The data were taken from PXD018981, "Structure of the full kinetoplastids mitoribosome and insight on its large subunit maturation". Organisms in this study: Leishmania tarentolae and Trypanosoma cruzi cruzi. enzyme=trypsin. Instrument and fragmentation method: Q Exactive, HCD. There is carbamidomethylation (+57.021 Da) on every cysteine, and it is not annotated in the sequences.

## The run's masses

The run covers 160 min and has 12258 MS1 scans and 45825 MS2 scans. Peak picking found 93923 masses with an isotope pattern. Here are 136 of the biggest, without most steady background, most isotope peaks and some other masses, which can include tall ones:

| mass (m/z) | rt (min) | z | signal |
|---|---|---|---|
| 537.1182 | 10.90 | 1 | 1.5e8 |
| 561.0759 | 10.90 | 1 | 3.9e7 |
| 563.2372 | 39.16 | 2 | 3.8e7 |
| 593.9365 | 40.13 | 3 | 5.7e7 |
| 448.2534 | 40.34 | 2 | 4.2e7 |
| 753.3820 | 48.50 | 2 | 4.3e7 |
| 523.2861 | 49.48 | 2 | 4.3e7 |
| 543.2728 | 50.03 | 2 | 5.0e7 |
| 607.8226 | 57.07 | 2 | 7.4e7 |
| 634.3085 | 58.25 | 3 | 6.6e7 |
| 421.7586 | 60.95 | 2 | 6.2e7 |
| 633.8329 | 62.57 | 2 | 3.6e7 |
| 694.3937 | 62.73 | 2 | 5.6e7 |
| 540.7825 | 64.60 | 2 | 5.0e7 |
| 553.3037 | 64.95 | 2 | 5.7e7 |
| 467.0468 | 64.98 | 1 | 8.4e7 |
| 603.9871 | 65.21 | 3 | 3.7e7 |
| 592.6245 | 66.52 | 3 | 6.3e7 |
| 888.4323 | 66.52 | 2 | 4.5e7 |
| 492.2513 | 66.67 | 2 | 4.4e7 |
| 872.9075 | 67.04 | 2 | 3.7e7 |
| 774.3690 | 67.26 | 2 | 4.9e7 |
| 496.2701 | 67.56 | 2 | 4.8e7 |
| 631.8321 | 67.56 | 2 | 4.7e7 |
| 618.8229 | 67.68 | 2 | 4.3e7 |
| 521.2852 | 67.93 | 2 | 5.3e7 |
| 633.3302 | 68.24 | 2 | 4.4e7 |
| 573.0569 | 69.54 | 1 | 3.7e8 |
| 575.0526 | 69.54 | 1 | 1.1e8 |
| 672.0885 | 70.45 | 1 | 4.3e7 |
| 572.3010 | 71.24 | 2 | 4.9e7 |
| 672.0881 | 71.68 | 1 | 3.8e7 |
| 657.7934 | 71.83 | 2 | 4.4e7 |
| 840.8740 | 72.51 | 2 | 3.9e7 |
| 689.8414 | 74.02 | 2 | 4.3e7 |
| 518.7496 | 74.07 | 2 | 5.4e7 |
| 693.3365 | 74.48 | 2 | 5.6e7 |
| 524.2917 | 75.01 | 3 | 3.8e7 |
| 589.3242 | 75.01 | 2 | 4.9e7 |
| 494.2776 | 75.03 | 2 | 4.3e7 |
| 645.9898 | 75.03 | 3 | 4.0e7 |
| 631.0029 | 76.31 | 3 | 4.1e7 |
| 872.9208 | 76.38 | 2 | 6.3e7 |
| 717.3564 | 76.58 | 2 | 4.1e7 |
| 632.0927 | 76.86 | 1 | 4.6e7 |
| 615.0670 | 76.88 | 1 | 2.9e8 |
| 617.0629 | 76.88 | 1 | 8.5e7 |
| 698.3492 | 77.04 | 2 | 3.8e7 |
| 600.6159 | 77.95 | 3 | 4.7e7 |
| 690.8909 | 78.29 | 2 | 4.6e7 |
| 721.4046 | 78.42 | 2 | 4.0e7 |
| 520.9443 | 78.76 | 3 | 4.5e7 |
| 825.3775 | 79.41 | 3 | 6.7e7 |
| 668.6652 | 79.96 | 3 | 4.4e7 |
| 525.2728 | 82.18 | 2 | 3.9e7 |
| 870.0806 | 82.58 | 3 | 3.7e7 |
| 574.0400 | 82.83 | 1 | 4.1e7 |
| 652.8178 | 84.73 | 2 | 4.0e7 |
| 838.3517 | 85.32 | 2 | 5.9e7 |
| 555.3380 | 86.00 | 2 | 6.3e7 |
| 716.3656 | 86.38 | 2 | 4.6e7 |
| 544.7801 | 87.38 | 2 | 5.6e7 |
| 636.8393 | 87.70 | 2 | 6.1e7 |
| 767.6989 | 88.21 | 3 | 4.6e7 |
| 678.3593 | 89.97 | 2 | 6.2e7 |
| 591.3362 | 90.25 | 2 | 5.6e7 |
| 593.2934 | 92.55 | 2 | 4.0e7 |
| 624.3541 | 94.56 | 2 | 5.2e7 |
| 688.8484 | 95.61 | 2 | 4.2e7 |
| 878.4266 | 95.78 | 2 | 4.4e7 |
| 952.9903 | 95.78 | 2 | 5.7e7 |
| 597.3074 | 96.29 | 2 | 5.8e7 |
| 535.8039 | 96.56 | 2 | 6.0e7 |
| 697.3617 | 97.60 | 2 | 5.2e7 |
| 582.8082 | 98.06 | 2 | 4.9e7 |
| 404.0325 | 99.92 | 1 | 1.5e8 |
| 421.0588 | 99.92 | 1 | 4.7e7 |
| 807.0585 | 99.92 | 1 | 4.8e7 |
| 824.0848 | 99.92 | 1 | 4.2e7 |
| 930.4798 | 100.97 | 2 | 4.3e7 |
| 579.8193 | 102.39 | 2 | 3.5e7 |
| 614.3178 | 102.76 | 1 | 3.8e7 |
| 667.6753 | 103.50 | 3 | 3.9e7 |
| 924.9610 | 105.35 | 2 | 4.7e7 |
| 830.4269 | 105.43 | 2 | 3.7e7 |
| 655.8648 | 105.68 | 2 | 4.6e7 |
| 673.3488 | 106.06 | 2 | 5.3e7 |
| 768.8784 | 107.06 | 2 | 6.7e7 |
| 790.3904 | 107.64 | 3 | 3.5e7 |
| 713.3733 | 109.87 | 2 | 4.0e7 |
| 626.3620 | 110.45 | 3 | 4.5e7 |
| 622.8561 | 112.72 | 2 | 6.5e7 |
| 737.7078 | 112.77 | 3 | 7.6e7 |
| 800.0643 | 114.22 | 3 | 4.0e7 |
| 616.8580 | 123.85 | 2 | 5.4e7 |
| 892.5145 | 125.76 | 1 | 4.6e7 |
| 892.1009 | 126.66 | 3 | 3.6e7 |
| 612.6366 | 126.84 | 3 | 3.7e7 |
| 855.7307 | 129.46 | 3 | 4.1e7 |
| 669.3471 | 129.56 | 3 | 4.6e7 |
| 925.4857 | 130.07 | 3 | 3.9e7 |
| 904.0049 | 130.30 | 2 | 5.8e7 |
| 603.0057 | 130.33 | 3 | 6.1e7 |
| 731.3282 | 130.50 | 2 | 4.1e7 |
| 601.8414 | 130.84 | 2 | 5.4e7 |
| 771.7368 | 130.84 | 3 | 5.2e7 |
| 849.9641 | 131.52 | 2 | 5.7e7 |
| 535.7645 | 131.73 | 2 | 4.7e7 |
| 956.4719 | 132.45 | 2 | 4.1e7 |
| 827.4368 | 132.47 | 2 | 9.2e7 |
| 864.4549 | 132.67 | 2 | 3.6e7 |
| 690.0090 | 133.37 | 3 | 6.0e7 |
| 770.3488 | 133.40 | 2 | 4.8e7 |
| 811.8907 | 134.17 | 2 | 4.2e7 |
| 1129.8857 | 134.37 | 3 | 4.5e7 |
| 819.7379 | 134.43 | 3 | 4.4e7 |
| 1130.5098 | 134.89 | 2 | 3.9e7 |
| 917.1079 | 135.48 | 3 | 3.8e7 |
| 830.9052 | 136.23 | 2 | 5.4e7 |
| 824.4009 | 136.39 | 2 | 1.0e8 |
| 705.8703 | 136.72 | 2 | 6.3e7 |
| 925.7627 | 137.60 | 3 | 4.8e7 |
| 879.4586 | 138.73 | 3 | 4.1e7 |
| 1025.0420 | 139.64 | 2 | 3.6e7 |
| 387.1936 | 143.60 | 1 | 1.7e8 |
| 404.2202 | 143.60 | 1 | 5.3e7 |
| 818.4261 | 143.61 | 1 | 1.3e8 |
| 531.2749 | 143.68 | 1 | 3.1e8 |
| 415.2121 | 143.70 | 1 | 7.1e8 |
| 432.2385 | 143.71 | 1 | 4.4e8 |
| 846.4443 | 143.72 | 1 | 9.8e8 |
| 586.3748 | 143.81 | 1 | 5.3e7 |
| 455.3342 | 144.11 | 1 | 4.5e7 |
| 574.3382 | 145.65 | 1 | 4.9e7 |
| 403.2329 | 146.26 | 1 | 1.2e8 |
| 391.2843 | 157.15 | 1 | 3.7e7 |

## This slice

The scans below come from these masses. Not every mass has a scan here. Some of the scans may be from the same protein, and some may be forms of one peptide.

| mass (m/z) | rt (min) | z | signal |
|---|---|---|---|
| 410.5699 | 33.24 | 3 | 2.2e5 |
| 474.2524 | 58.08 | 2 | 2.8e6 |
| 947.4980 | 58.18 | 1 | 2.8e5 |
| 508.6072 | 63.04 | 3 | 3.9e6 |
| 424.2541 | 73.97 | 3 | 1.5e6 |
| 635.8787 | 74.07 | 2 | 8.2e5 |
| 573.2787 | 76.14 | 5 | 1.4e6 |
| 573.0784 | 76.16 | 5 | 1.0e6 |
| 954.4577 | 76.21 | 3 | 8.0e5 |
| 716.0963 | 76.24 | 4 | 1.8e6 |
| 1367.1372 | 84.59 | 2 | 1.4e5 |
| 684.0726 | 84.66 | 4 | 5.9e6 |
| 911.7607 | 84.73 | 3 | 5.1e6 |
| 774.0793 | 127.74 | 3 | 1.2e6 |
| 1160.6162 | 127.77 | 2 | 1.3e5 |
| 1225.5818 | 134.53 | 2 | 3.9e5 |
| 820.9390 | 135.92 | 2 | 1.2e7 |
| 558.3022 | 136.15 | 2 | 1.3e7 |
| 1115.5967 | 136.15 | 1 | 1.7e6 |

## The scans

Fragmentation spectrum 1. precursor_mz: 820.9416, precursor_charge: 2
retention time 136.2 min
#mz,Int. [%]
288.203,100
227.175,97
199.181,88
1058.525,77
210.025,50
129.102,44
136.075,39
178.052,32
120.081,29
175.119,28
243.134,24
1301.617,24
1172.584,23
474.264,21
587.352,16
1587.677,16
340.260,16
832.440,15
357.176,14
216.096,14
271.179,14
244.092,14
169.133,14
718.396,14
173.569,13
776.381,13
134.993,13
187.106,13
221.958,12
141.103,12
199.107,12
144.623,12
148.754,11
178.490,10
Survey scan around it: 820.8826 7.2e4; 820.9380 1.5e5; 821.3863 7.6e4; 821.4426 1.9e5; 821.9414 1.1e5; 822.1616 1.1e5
Best hit: LLLENPENMLADLR [0.99]
Source protein: Dihydrolipoamide acetyltransferase component of pyruvate dehydrogenase complex (LtaPh_0501900, A0A640K9E7)
Ion assignments: y1 at 175.119; a2 at 199.181; int EN-28 at 216.096; b2 at 227.175; int LE at 243.134; int EN at 244.092; y2-17 at 271.179; y2 at 288.203; b3 at 340.260; int LEN at 357.176; y4 at 474.264; y5 at 587.352; y6 at 718.396; y7 at 832.440; y9 at 1058.525; y10 at 1172.584; y11 at 1301.617

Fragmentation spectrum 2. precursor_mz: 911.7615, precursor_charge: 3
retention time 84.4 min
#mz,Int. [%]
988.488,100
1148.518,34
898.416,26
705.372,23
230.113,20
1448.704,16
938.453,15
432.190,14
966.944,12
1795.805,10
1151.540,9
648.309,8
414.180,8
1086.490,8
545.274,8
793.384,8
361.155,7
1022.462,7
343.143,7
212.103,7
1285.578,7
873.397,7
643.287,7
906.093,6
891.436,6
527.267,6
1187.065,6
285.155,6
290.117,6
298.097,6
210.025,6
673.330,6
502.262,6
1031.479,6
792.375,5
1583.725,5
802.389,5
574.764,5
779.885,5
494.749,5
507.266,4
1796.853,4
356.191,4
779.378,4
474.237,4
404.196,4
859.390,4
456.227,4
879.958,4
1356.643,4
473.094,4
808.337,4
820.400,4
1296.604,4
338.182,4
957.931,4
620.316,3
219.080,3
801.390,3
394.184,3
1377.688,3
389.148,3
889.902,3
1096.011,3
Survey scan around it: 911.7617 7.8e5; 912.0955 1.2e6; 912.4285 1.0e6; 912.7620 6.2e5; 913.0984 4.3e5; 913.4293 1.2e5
Best hit: AASMALQQHPDINAHCPADCSALVR [0.99]
Source protein: Dihydrolipoamide acetyltransferase component of pyruvate dehydrogenase complex (LtaPh_0501900, A0A640K9E7)
Ion assignments: b3-18 at 212.103; int SM at 219.080; b3 at 230.113; int ASM at 290.117; int HC at 298.097; b4-18 at 343.143; b4 at 361.155; int QQH at 394.184; a5 at 404.196; b5-18 at 414.180; b5 at 432.190; y9^2+ at 494.749; int LQQH at 507.266; b6-18 at 527.267; b6 at 545.274; y10^2+ at 574.764; y11^2+ at 643.287; int PDINAH at 648.309; b7 at 673.330; y6 at 705.372; y14^2+ at 792.375; b15^2+ at 793.384; b8 at 801.390; y7-18 at 802.389; y7 at 820.400; b16^2+ at 873.397; y16-17^2+ at 889.902; y8 at 891.436; y16^2+ at 898.416; precursor-17^3+ at 906.093; b9 at 938.453; y17-18^2+ at 957.931; y17^2+ at 966.944; y9 at 988.488; y18-17^2+ at 1022.462; y19-17^2+ at 1086.490; y10 at 1148.518; y20^2+ at 1151.540; y21^2+ at 1187.065; y11 at 1285.578; b14 at 1448.704; y14 at 1583.725; y16 at 1795.805

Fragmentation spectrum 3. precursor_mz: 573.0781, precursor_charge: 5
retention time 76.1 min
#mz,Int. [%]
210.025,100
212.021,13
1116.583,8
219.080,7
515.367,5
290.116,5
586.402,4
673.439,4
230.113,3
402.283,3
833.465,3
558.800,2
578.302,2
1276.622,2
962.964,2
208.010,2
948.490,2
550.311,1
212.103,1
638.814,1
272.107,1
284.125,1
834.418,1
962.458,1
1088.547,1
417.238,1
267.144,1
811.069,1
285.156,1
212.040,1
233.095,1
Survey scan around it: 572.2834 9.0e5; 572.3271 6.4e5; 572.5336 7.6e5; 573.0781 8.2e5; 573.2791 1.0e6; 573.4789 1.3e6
Against scan 2, the neutral mass is about 128.09 Da heavier. The peaks in common include scan 2's b3. Moved by the same mass, divided by the ion's charge: scan 2's y6 to 833.465 (y7 here), y7 to 948.490 (y8 here), y9 to 1116.583 (y10 here), y9^2+ to 558.800 (y10^2+ here), y10 to 1276.622 (y11 here).
Best hit: AASMALQQHPDINAHCPADCSALVRK [0.90]
Source protein: Dihydrolipoamide acetyltransferase component of pyruvate dehydrogenase complex (LtaPh_0501900, A0A640K9E7)
Ion assignments: b3-18 at 212.103; b3 at 230.113; int ASM-18 at 272.107; int PAD at 284.125; int ASM at 290.116; y3 at 402.283; y7^2+ at 417.238; y4 at 515.367; y10^2+ at 558.800; y5 at 586.402; y11^2+ at 638.814; y6 at 673.439; y7 at 833.465; y22^3+ at 834.418; y8 at 948.490; y17^2+ at 962.458; y17^2+ isotope at 962.964; y10 at 1116.583; y11 at 1276.622

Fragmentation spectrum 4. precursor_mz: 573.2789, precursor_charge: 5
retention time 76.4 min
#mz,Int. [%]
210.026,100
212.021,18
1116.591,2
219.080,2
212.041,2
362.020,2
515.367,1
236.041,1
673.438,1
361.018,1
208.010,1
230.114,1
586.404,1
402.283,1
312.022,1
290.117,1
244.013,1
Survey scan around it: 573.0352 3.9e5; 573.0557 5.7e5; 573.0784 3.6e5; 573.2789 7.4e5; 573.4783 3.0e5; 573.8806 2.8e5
Best hit: AASMALQQHPDINAHCPADCSALVRK with an M+1 precursor [0.60]; alternatively anything else [0.40]
Source protein: Dihydrolipoamide acetyltransferase component of pyruvate dehydrogenase complex (LtaPh_0501900, A0A640K9E7), if the peptide is right
Ion assignments: b3 at 230.114; y3 at 402.283; y4 at 515.367; y5 at 586.404; y6 at 673.438; y10 at 1116.591

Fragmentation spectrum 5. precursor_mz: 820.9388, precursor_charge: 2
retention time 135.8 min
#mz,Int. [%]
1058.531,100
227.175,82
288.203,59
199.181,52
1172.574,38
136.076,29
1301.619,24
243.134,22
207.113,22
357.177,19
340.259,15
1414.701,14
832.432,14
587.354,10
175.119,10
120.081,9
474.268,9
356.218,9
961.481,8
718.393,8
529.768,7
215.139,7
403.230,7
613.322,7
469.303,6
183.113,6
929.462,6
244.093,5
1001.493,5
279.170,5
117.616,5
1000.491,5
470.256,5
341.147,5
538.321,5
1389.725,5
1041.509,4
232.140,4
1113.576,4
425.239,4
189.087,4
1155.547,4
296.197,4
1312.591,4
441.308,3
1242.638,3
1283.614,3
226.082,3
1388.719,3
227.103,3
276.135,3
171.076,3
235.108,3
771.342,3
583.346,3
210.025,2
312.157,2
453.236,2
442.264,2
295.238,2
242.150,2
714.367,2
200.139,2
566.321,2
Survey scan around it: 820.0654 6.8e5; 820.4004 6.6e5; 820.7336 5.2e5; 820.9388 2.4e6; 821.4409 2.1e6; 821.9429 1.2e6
Same precursor as scan 1 and at about the same time. Recurring here: that scan's y2, y4, y5, y6, y7, y9, y10 and y11.
Best hit: LLLENPENMLADLR [0.99]
Source protein: Dihydrolipoamide acetyltransferase component of pyruvate dehydrogenase complex (LtaPh_0501900, A0A640K9E7)
Ion assignments: y1 at 175.119; a2 at 199.181; int LE-28 at 215.139; int EN-18 at 226.082; int PE at 227.103; b2 at 227.175; int LE at 243.134; int EN at 244.093; y2 at 288.203; b3 at 340.259; int ENP at 341.147; int LLE at 356.218; int LEN at 357.177; y3 at 403.230; a4 at 441.308; b4 at 469.303; y4 at 474.268; y9^2+ at 529.768; b5-17 at 566.321; b5 at 583.346; y5 at 587.354; y6 at 718.393; y7 at 832.432; y8 at 961.481; y9-17 at 1041.509; y9 at 1058.531; y10-17 at 1155.547; y10 at 1172.574; y11-18 at 1283.614; y11 at 1301.619; y12 at 1414.701

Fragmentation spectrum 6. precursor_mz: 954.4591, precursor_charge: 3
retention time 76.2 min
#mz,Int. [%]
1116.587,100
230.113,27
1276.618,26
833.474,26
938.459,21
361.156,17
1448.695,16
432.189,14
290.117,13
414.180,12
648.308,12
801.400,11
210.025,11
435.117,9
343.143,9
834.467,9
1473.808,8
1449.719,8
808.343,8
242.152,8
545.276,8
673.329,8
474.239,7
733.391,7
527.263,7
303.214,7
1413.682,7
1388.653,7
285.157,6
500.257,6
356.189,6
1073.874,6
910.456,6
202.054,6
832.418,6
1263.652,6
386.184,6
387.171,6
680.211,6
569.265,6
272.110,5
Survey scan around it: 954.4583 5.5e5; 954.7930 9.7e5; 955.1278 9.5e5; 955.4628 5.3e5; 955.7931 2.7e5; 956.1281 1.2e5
Same neutral mass as scan 3, in a different charge state and at about the same time. Recurring here: that scan's b3, y7, y10 and y11.
Best hit: AASMALQQHPDINAHCPADCSALVRK [0.90]
Source protein: Dihydrolipoamide acetyltransferase component of pyruvate dehydrogenase complex (LtaPh_0501900, A0A640K9E7)
Ion assignments: b3 at 230.113; int LQ at 242.152; int ASM-18 at 272.110; int ASM at 290.117; y2 at 303.214; b4-18 at 343.143; b4 at 361.156; b5-18 at 414.180; b5 at 432.189; b6-18 at 527.263; b6 at 545.276; int PDINAH at 648.308; b7 at 673.329; b8 at 801.400; y7 at 833.474; a9 at 910.456; b9 at 938.459; y10 at 1116.587; y11 at 1276.618; y12 at 1413.682; b14 at 1448.695

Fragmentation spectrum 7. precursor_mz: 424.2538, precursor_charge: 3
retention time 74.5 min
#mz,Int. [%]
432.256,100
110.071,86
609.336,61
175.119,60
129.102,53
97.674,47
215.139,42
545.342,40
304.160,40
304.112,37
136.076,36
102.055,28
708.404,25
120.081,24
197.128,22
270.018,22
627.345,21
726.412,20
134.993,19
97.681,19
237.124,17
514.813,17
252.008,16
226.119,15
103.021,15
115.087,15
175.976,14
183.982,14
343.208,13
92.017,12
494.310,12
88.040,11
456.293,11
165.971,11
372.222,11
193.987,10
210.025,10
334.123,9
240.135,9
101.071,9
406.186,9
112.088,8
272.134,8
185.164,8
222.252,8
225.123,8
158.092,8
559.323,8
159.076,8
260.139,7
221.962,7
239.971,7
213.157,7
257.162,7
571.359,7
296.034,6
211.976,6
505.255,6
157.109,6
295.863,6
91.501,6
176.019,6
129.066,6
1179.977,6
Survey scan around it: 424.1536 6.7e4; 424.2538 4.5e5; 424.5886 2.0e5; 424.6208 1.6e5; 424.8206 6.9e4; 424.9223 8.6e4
Best hit: ELLRDVIKER [0.99]
Source protein: Dihydrolipoamide acetyltransferase component of pyruvate dehydrogenase complex (LtaPh_0501900, A0A640K9E7)
Ion assignments: Imm-D at 88.040; a1 at 102.055; Imm-R-17 at 112.088; y1-18 at 157.109; y1-17 at 158.092; y1 at 175.119; a2 at 215.139; b2-18 at 225.123; y2 at 304.160; y3 at 432.256; b4-18 at 494.310; y8^2+ at 514.813; y4 at 545.342; y9^2+ at 571.359; b5-18 at 609.336; b5 at 627.345; b6-18 at 708.404; b6 at 726.412

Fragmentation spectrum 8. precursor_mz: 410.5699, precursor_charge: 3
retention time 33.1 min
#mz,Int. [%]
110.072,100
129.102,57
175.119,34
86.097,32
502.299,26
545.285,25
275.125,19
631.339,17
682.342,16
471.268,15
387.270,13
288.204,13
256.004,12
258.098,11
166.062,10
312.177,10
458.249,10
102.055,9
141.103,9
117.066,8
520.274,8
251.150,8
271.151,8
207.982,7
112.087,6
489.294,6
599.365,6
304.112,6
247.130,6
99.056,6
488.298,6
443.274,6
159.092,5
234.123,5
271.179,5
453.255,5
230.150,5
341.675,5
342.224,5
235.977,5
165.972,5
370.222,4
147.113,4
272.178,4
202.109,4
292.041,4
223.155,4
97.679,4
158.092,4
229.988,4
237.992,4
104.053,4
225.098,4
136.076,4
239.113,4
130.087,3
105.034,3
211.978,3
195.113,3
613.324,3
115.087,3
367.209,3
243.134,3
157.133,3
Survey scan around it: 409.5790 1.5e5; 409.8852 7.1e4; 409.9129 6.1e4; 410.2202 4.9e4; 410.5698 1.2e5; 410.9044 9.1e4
Best hit: GGRVTKEDVLR [0.99]
Source protein: Dihydrolipoamide acetyltransferase component of pyruvate dehydrogenase complex (LtaPh_0501900, A0A640K9E7)
Ion assignments: Imm-L/I at 86.097; Imm-E at 102.055; Imm-R-17 at 112.087; y1-17 at 158.092; y1 at 175.119; b3 at 271.151; y2-17 at 271.179; y2 at 288.204; a4 at 342.224; b4 at 370.222; y3 at 387.270; a5 at 443.274; b5-18 at 453.255; b5 at 471.268; y4 at 502.299; b6 at 599.365; y5-18 at 613.324; y5 at 631.339

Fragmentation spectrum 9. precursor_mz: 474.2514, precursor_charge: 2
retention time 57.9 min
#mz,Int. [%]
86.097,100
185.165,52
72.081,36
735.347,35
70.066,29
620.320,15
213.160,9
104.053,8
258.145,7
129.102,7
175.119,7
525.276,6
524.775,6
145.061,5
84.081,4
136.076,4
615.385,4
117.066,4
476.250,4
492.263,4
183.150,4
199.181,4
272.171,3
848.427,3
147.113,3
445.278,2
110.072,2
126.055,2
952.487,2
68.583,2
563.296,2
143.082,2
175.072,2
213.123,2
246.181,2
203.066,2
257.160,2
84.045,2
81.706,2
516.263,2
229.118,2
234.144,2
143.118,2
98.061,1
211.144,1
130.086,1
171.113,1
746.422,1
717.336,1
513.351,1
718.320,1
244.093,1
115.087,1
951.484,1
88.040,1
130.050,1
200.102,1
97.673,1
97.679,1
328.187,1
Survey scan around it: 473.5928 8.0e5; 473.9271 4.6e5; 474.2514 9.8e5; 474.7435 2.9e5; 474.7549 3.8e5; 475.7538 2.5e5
Best hit: VIDGASMVR [0.99]
Source protein: Dihydrolipoamide acetyltransferase component of pyruvate dehydrogenase complex (LtaPh_0501900, A0A640K9E7)
Ion assignments: Imm-V at 72.081; Imm-L/I at 86.097; Imm-D at 88.040; Imm-M at 104.053; y1 at 175.119; a2 at 185.165; b2 at 213.160; int ID at 229.118; int DGA at 244.093; y2-17 at 257.160; b3 at 328.187; y4 at 492.263; y5 at 563.296; y6 at 620.320; y7-18 at 717.336; y7-17 at 718.320; y7 at 735.347; y8 at 848.427

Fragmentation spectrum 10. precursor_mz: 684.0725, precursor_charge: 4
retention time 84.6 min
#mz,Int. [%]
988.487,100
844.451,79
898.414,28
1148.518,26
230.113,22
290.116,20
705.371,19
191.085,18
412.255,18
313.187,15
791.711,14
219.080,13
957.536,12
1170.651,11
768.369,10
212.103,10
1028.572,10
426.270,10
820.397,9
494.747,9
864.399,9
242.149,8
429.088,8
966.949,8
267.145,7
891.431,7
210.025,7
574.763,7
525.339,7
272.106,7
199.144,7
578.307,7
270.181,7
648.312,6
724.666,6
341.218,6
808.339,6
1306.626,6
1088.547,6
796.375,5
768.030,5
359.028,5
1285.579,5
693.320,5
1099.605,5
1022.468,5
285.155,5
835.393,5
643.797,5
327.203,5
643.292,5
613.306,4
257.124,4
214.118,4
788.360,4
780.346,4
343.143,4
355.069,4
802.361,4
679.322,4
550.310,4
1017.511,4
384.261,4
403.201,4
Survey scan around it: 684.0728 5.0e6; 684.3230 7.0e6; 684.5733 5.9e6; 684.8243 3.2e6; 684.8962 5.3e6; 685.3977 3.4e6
The same neutral mass as scan 2, at another charge and at about the same time. The peaks in common include scan 2's y9, y9^2+, y10, y10^2+, y11, y11^2+, y16^2+ and y17^2+.
Best hit: AASMALQQHPDINAHCPADCSALVR [0.99]
Source protein: Dihydrolipoamide acetyltransferase component of pyruvate dehydrogenase complex (LtaPh_0501900, A0A640K9E7)
Ion assignments: int SM-28 at 191.085; b3-18 at 212.103; int SM at 219.080; b3 at 230.113; int LQ at 242.149; int QQ at 257.124; int ASM-18 at 272.106; int ASM at 290.116; int ALQ at 313.187; b4-18 at 343.143; int SMAL at 403.201; y9^2+ at 494.747; y10^2+ at 574.763; y11^2+ at 643.292; y11^2+ isotope at 643.797; int PDINAH at 648.312; y6 at 705.371; y20^3+ at 768.030; y20^3+ isotope at 768.369; y21^3+ at 791.711; y7 at 820.397; y22^3+ at 835.393; y23^3+ at 864.399; y8 at 891.431; y16^2+ at 898.414; y17^2+ at 966.949; y9 at 988.487; y18-17^2+ at 1022.468; y10 at 1148.518; y11 at 1285.579
Likely co-fragmented peptide: VVAAAIPETGVSVR [z=2] - b2 at 199.144; b3 at 270.181; b4 at 341.218; b5 at 412.255; b6 at 525.339; y8 at 844.451; y9 at 957.536; y10 at 1028.572; y11 at 1099.605; y12 at 1170.651

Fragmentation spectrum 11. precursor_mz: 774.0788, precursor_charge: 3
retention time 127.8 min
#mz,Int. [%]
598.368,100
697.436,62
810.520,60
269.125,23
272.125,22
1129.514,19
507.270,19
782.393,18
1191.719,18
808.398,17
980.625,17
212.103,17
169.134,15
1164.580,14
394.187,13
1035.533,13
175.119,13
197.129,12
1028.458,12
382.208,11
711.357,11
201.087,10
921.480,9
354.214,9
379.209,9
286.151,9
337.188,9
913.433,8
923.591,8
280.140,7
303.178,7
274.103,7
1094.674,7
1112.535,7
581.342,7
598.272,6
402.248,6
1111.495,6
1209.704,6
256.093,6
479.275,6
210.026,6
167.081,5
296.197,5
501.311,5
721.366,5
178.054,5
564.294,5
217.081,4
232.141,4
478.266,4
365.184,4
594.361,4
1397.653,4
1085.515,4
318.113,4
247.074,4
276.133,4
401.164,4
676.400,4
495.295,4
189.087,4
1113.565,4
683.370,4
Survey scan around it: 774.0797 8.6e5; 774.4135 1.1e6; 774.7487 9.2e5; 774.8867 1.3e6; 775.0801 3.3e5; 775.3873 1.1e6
Best hit: AAHNIGFAMDTPNGLIVPVVQR [0.99]
Source protein: Dihydrolipoamide acetyltransferase component of pyruvate dehydrogenase complex (LtaPh_0501900, A0A640K9E7)
Ion assignments: int VP-28 at 169.134; y1 at 175.119; int DT-28 at 189.087; int VP at 197.129; int PN at 212.103; int DT at 217.081; int MD at 247.074; int PNG at 269.125; int GFA at 276.133; b3 at 280.140; y2-17 at 286.151; int VPV at 296.197; y2 at 303.178; int AMD at 318.113; int PNGL at 382.208; b4 at 394.187; y3 at 402.248; a5 at 479.275; int PNGLI at 495.295; y4 at 501.311; b5 at 507.270; b6 at 564.294; y5-17 at 581.342; int PNGLIV at 594.361; y5 at 598.368; y6 at 697.436; b7 at 711.357; b8 at 782.393; y7 at 810.520; b9 at 913.433; y8 at 923.591; y9 at 980.625; b10 at 1028.458; y10 at 1094.674; b11-18 at 1111.495; b11 at 1129.514; y11 at 1191.719; b14 at 1397.653

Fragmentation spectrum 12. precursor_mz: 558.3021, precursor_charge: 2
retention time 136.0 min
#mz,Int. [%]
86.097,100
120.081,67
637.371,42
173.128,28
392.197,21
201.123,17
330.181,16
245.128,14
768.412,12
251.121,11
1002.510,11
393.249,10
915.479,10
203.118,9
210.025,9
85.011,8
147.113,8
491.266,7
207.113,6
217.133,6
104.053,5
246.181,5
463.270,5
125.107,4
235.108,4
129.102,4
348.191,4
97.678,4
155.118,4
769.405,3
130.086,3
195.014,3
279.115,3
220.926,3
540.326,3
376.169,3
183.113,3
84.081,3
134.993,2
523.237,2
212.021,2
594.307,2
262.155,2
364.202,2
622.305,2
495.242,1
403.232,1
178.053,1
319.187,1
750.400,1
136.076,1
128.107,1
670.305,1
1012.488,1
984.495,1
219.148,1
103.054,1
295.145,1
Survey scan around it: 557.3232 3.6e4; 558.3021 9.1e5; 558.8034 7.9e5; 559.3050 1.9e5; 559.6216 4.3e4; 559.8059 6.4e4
Best hit: LSFMPFFVK [0.99]
Source protein: Dihydrolipoamide acetyltransferase component of pyruvate dehydrogenase complex (LtaPh_0501900, A0A640K9E7)
Ion assignments: Imm-K-17 at 84.081; Imm-L/I at 86.097; Imm-M at 104.053; Imm-F at 120.081; y1-18 at 129.102; y1-17 at 130.086; y1 at 147.113; a2 at 173.128; b2-18 at 183.113; b2 at 201.123; int SF-28 at 207.113; int PF-28 at 217.133; int SF at 235.108; int PF at 245.128; y2 at 246.181; int FM-28 at 251.121; int FM at 279.115; int FF at 295.145; y5^2+ at 319.187; b3-18 at 330.181; b3 at 348.191; int FMP at 376.169; int PFF at 392.197; y3 at 393.249; int PFFV at 491.266; int FMPF at 523.237; y5 at 637.371; y6 at 768.412; y7 at 915.479; y8-18 at 984.495; y8 at 1002.510

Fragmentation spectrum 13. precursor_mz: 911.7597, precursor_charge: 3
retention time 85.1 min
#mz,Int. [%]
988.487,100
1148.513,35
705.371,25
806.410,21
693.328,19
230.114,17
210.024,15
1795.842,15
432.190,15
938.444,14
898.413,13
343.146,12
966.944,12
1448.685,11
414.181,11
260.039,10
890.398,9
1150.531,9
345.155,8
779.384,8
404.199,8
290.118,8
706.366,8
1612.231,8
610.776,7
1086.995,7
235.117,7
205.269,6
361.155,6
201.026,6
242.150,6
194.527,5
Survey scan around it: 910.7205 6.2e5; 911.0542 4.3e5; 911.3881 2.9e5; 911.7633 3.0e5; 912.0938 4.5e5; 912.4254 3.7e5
Same neutral mass as scan 10, at another charge. Shared peaks include that scan's b3, y6, y9, y10, y16^2+ and y17^2+.
Best hit: AASMALQQHPDINAHCPADCSALVR [0.90]
Source protein: Dihydrolipoamide acetyltransferase component of pyruvate dehydrogenase complex (LtaPh_0501900, A0A640K9E7)
Ion assignments: b3 at 230.114; int HP at 235.117; int LQ at 242.150; int ASM at 290.118; b4-18 at 343.146; b4 at 361.155; a5 at 404.199; b5-18 at 414.181; b5 at 432.190; y6 at 705.371; y16^2+ at 898.413; b9 at 938.444; y17^2+ at 966.944; y9 at 988.487; y10 at 1148.513; b11 at 1150.531; b14 at 1448.685; y16 at 1795.842

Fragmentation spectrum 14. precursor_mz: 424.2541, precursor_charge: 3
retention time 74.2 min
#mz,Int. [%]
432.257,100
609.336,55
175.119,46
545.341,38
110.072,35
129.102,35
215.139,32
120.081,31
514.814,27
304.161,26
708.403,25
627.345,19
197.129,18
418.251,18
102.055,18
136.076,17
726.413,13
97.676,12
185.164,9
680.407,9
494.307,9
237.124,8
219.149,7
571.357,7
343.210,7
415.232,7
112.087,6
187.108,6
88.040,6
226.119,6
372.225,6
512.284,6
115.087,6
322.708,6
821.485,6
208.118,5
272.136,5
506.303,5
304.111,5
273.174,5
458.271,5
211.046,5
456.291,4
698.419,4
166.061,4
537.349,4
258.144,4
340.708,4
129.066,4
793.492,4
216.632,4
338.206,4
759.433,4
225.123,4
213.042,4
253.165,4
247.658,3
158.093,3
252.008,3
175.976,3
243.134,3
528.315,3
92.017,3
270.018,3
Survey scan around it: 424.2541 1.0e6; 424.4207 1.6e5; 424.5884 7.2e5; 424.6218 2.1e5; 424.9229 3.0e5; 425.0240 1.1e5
Same precursor as scan 7 and at about the same time. The peaks in common include that scan's b5, b6, y1, y2, y3, y4, y8^2+ and y9^2+.
Best hit: ELLRDVIKER [0.99]
Source protein: Dihydrolipoamide acetyltransferase component of pyruvate dehydrogenase complex (LtaPh_0501900, A0A640K9E7)
Ion assignments: Imm-D at 88.040; a1 at 102.055; Imm-R-17 at 112.087; y1-17 at 158.093; y1 at 175.119; y3-17^2+ at 208.118; a2 at 215.139; y3^2+ at 216.632; b2-18 at 225.123; b2 at 243.134; b4-18^2+ at 247.658; int KE at 258.144; int RD at 272.136; y4^2+ at 273.174; y2 at 304.161; y5^2+ at 322.708; b3-18 at 338.206; y3-17 at 415.232; precursor-18^3+ at 418.251; y3 at 432.257; y7^2+ at 458.271; b4-18 at 494.307; y8-17^2+ at 506.303; y8^2+ at 514.814; y4-17 at 528.315; y4 at 545.341; y9^2+ at 571.357; b5-18 at 609.336; b5 at 627.345; a6 at 698.419; b6-18 at 708.403; b6 at 726.413; y6 at 759.433; b7-18 at 821.485

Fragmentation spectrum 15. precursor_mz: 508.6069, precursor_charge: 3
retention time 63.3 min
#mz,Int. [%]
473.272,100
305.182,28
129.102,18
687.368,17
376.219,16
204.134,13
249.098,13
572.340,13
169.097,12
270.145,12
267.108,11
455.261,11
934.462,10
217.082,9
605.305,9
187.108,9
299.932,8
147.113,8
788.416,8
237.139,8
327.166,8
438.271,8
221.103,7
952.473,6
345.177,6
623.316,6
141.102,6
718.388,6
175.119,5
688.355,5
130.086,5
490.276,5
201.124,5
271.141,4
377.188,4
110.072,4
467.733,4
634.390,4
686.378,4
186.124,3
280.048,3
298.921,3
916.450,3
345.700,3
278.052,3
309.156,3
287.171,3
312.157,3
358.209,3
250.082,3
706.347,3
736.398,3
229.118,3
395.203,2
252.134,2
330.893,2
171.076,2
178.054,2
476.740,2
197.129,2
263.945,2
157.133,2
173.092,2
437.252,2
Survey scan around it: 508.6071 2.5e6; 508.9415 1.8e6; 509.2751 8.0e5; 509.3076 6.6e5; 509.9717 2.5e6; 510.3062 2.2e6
Best hit: EHKLDLTDVPATGK [0.99]
Source protein: Dihydrolipoamide acetyltransferase component of pyruvate dehydrogenase complex (LtaPh_0501900, A0A640K9E7)
Ion assignments: Imm-H at 110.072; y1-18 at 129.102; y1-17 at 130.086; int PA-28 at 141.102; y1 at 147.113; int PA at 169.097; int AT at 173.092; y2-18 at 186.124; y2-17 at 187.108; int VP at 197.129; int LD-28 at 201.124; y2 at 204.134; int TD at 217.082; int LD at 229.118; y5^2+ at 237.139; b2-18 at 249.098; int PAT-18 at 252.134; b2 at 267.108; int PAT at 270.145; y3-18 at 287.171; y3 at 305.182; b5^2+ at 312.157; int PATG at 327.166; y4-18 at 358.209; y4 at 376.219; b3 at 395.203; y5-18 at 455.261; b8-18^2+ at 467.733; y5 at 473.272; b8^2+ at 476.740; b4-18 at 490.276; y6 at 572.340; b5-18 at 605.305; b5 at 623.316; y7 at 687.368; b6-18 at 718.388; b6 at 736.398; y8 at 788.416; b8-18 at 934.462; b8 at 952.473

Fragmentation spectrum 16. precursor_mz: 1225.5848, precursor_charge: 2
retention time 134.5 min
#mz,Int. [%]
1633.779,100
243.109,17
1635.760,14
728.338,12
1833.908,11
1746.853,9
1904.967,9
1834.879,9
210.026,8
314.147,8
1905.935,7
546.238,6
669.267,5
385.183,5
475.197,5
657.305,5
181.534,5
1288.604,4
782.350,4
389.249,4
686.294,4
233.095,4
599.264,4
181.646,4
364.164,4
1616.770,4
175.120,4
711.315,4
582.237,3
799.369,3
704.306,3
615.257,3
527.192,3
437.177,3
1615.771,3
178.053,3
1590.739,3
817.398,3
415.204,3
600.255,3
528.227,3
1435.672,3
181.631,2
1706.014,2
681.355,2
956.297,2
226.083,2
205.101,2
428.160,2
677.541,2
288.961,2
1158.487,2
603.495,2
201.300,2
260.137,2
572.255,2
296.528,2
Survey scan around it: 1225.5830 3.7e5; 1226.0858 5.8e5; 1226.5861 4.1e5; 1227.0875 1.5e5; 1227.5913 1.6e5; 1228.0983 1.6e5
Best hit: TMNQAASIPTFTFTEEYELTR [0.99]
Source protein: Dihydrolipoamide acetyltransferase component of pyruvate dehydrogenase complex (LtaPh_0501900, A0A640K9E7)
Ion assignments: y1 at 175.120; a2 at 205.101; b2 at 233.095; int NQ at 243.109; int NQA at 314.147; int NQAA at 385.183; y3 at 389.249; b4 at 475.197; b5-18 at 528.227; b5 at 546.238; b6-18 at 599.264; b6-17 at 600.255; y5 at 681.355; b7-18 at 686.294; b7 at 704.306; b8-18 at 799.369; b8 at 817.398; y10 at 1288.604; y11 at 1435.672; y13-18 at 1615.771; y13-17 at 1616.770; y13 at 1633.779; y14 at 1746.853; y15 at 1833.908

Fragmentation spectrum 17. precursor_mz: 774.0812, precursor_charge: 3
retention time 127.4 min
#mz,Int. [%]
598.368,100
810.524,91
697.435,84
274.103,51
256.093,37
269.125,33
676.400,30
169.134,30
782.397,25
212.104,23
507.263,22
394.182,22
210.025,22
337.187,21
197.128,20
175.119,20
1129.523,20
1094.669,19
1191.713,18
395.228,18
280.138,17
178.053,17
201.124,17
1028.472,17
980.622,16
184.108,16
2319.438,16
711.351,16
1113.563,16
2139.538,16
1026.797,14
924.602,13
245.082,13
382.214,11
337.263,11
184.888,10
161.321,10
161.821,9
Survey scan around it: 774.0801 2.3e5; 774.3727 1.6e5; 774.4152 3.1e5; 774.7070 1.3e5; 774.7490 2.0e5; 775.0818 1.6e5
The same precursor as scan 11 and at about the same time. Recurring here: that scan's b11, y1, y5, y6, y7, y9, y10 and y11.
Best hit: AAHNIGFAMDTPNGLIVPVVQR [0.99]
Source protein: Dihydrolipoamide acetyltransferase component of pyruvate dehydrogenase complex (LtaPh_0501900, A0A640K9E7)
Ion assignments: int VP-28 at 169.134; y1 at 175.119; int PN-28 at 184.108; int VP at 197.128; int PN at 212.104; int PNG at 269.125; b3 at 280.138; b4 at 394.182; b5 at 507.263; y5 at 598.368; y6 at 697.435; b7 at 711.351; b8 at 782.397; y7 at 810.524; y9 at 980.622; b10 at 1028.472; y10 at 1094.669; b11 at 1129.523; y11 at 1191.713

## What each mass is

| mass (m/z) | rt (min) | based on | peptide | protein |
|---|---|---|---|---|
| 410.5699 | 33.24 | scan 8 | GGRVTKEDVLR | Dihydrolipoamide acetyltransferase component of pyruvate dehydrogenase complex (A0A640K9E7) |
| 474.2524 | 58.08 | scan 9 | VIDGASMVR | Dihydrolipoamide acetyltransferase component of pyruvate dehydrogenase complex (A0A640K9E7) |
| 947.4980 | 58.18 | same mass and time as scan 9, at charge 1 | VIDGASMVR | Dihydrolipoamide acetyltransferase component of pyruvate dehydrogenase complex (A0A640K9E7) |
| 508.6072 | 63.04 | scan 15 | EHKLDLTDVPATGK | Dihydrolipoamide acetyltransferase component of pyruvate dehydrogenase complex (A0A640K9E7) |
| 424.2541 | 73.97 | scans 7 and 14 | ELLRDVIKER | Dihydrolipoamide acetyltransferase component of pyruvate dehydrogenase complex (A0A640K9E7) |
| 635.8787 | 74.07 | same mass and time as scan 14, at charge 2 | ELLRDVIKER | Dihydrolipoamide acetyltransferase component of pyruvate dehydrogenase complex (A0A640K9E7) |
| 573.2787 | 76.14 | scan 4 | AASMALQQHPDINAHCPADCSALVRK with an M+1 precursor (uncertain) | Dihydrolipoamide acetyltransferase component of pyruvate dehydrogenase complex (A0A640K9E7), if the peptide is right |
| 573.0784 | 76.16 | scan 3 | AASMALQQHPDINAHCPADCSALVRK | Dihydrolipoamide acetyltransferase component of pyruvate dehydrogenase complex (A0A640K9E7) |
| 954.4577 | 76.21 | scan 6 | AASMALQQHPDINAHCPADCSALVRK | Dihydrolipoamide acetyltransferase component of pyruvate dehydrogenase complex (A0A640K9E7) |
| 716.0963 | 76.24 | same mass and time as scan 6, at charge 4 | AASMALQQHPDINAHCPADCSALVRK | Dihydrolipoamide acetyltransferase component of pyruvate dehydrogenase complex (A0A640K9E7) |
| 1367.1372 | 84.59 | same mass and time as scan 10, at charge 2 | AASMALQQHPDINAHCPADCSALVR | Dihydrolipoamide acetyltransferase component of pyruvate dehydrogenase complex (A0A640K9E7) |
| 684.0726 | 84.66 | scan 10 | AASMALQQHPDINAHCPADCSALVR | Dihydrolipoamide acetyltransferase component of pyruvate dehydrogenase complex (A0A640K9E7) |
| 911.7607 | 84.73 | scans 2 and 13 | AASMALQQHPDINAHCPADCSALVR | Dihydrolipoamide acetyltransferase component of pyruvate dehydrogenase complex (A0A640K9E7) |
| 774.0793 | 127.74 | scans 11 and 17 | AAHNIGFAMDTPNGLIVPVVQR | Dihydrolipoamide acetyltransferase component of pyruvate dehydrogenase complex (A0A640K9E7) |
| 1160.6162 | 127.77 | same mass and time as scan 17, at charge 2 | AAHNIGFAMDTPNGLIVPVVQR | Dihydrolipoamide acetyltransferase component of pyruvate dehydrogenase complex (A0A640K9E7) |
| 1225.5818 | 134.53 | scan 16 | TMNQAASIPTFTFTEEYELTR | Dihydrolipoamide acetyltransferase component of pyruvate dehydrogenase complex (A0A640K9E7) |
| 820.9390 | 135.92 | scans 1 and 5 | LLLENPENMLADLR | Dihydrolipoamide acetyltransferase component of pyruvate dehydrogenase complex (A0A640K9E7) |
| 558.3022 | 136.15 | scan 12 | LSFMPFFVK | Dihydrolipoamide acetyltransferase component of pyruvate dehydrogenase complex (A0A640K9E7) |
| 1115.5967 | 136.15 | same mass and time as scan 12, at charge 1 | LSFMPFFVK | Dihydrolipoamide acetyltransferase component of pyruvate dehydrogenase complex (A0A640K9E7) |

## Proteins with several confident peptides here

- Scans 1, 2, 3, 5, 6, 7, 8, 9, 10, 11, 12, 13, 14, 15, 16 and 17: 10 peptides of Dihydrolipoamide acetyltransferase component of pyruvate dehydrogenase complex (LtaPh_0501900, A0A640K9E7). These scans cover residues 180-204, 260-280, 286-295, 302-358, 451-459 and 466-479 of its 479 residues. Scan 4 may belong here too.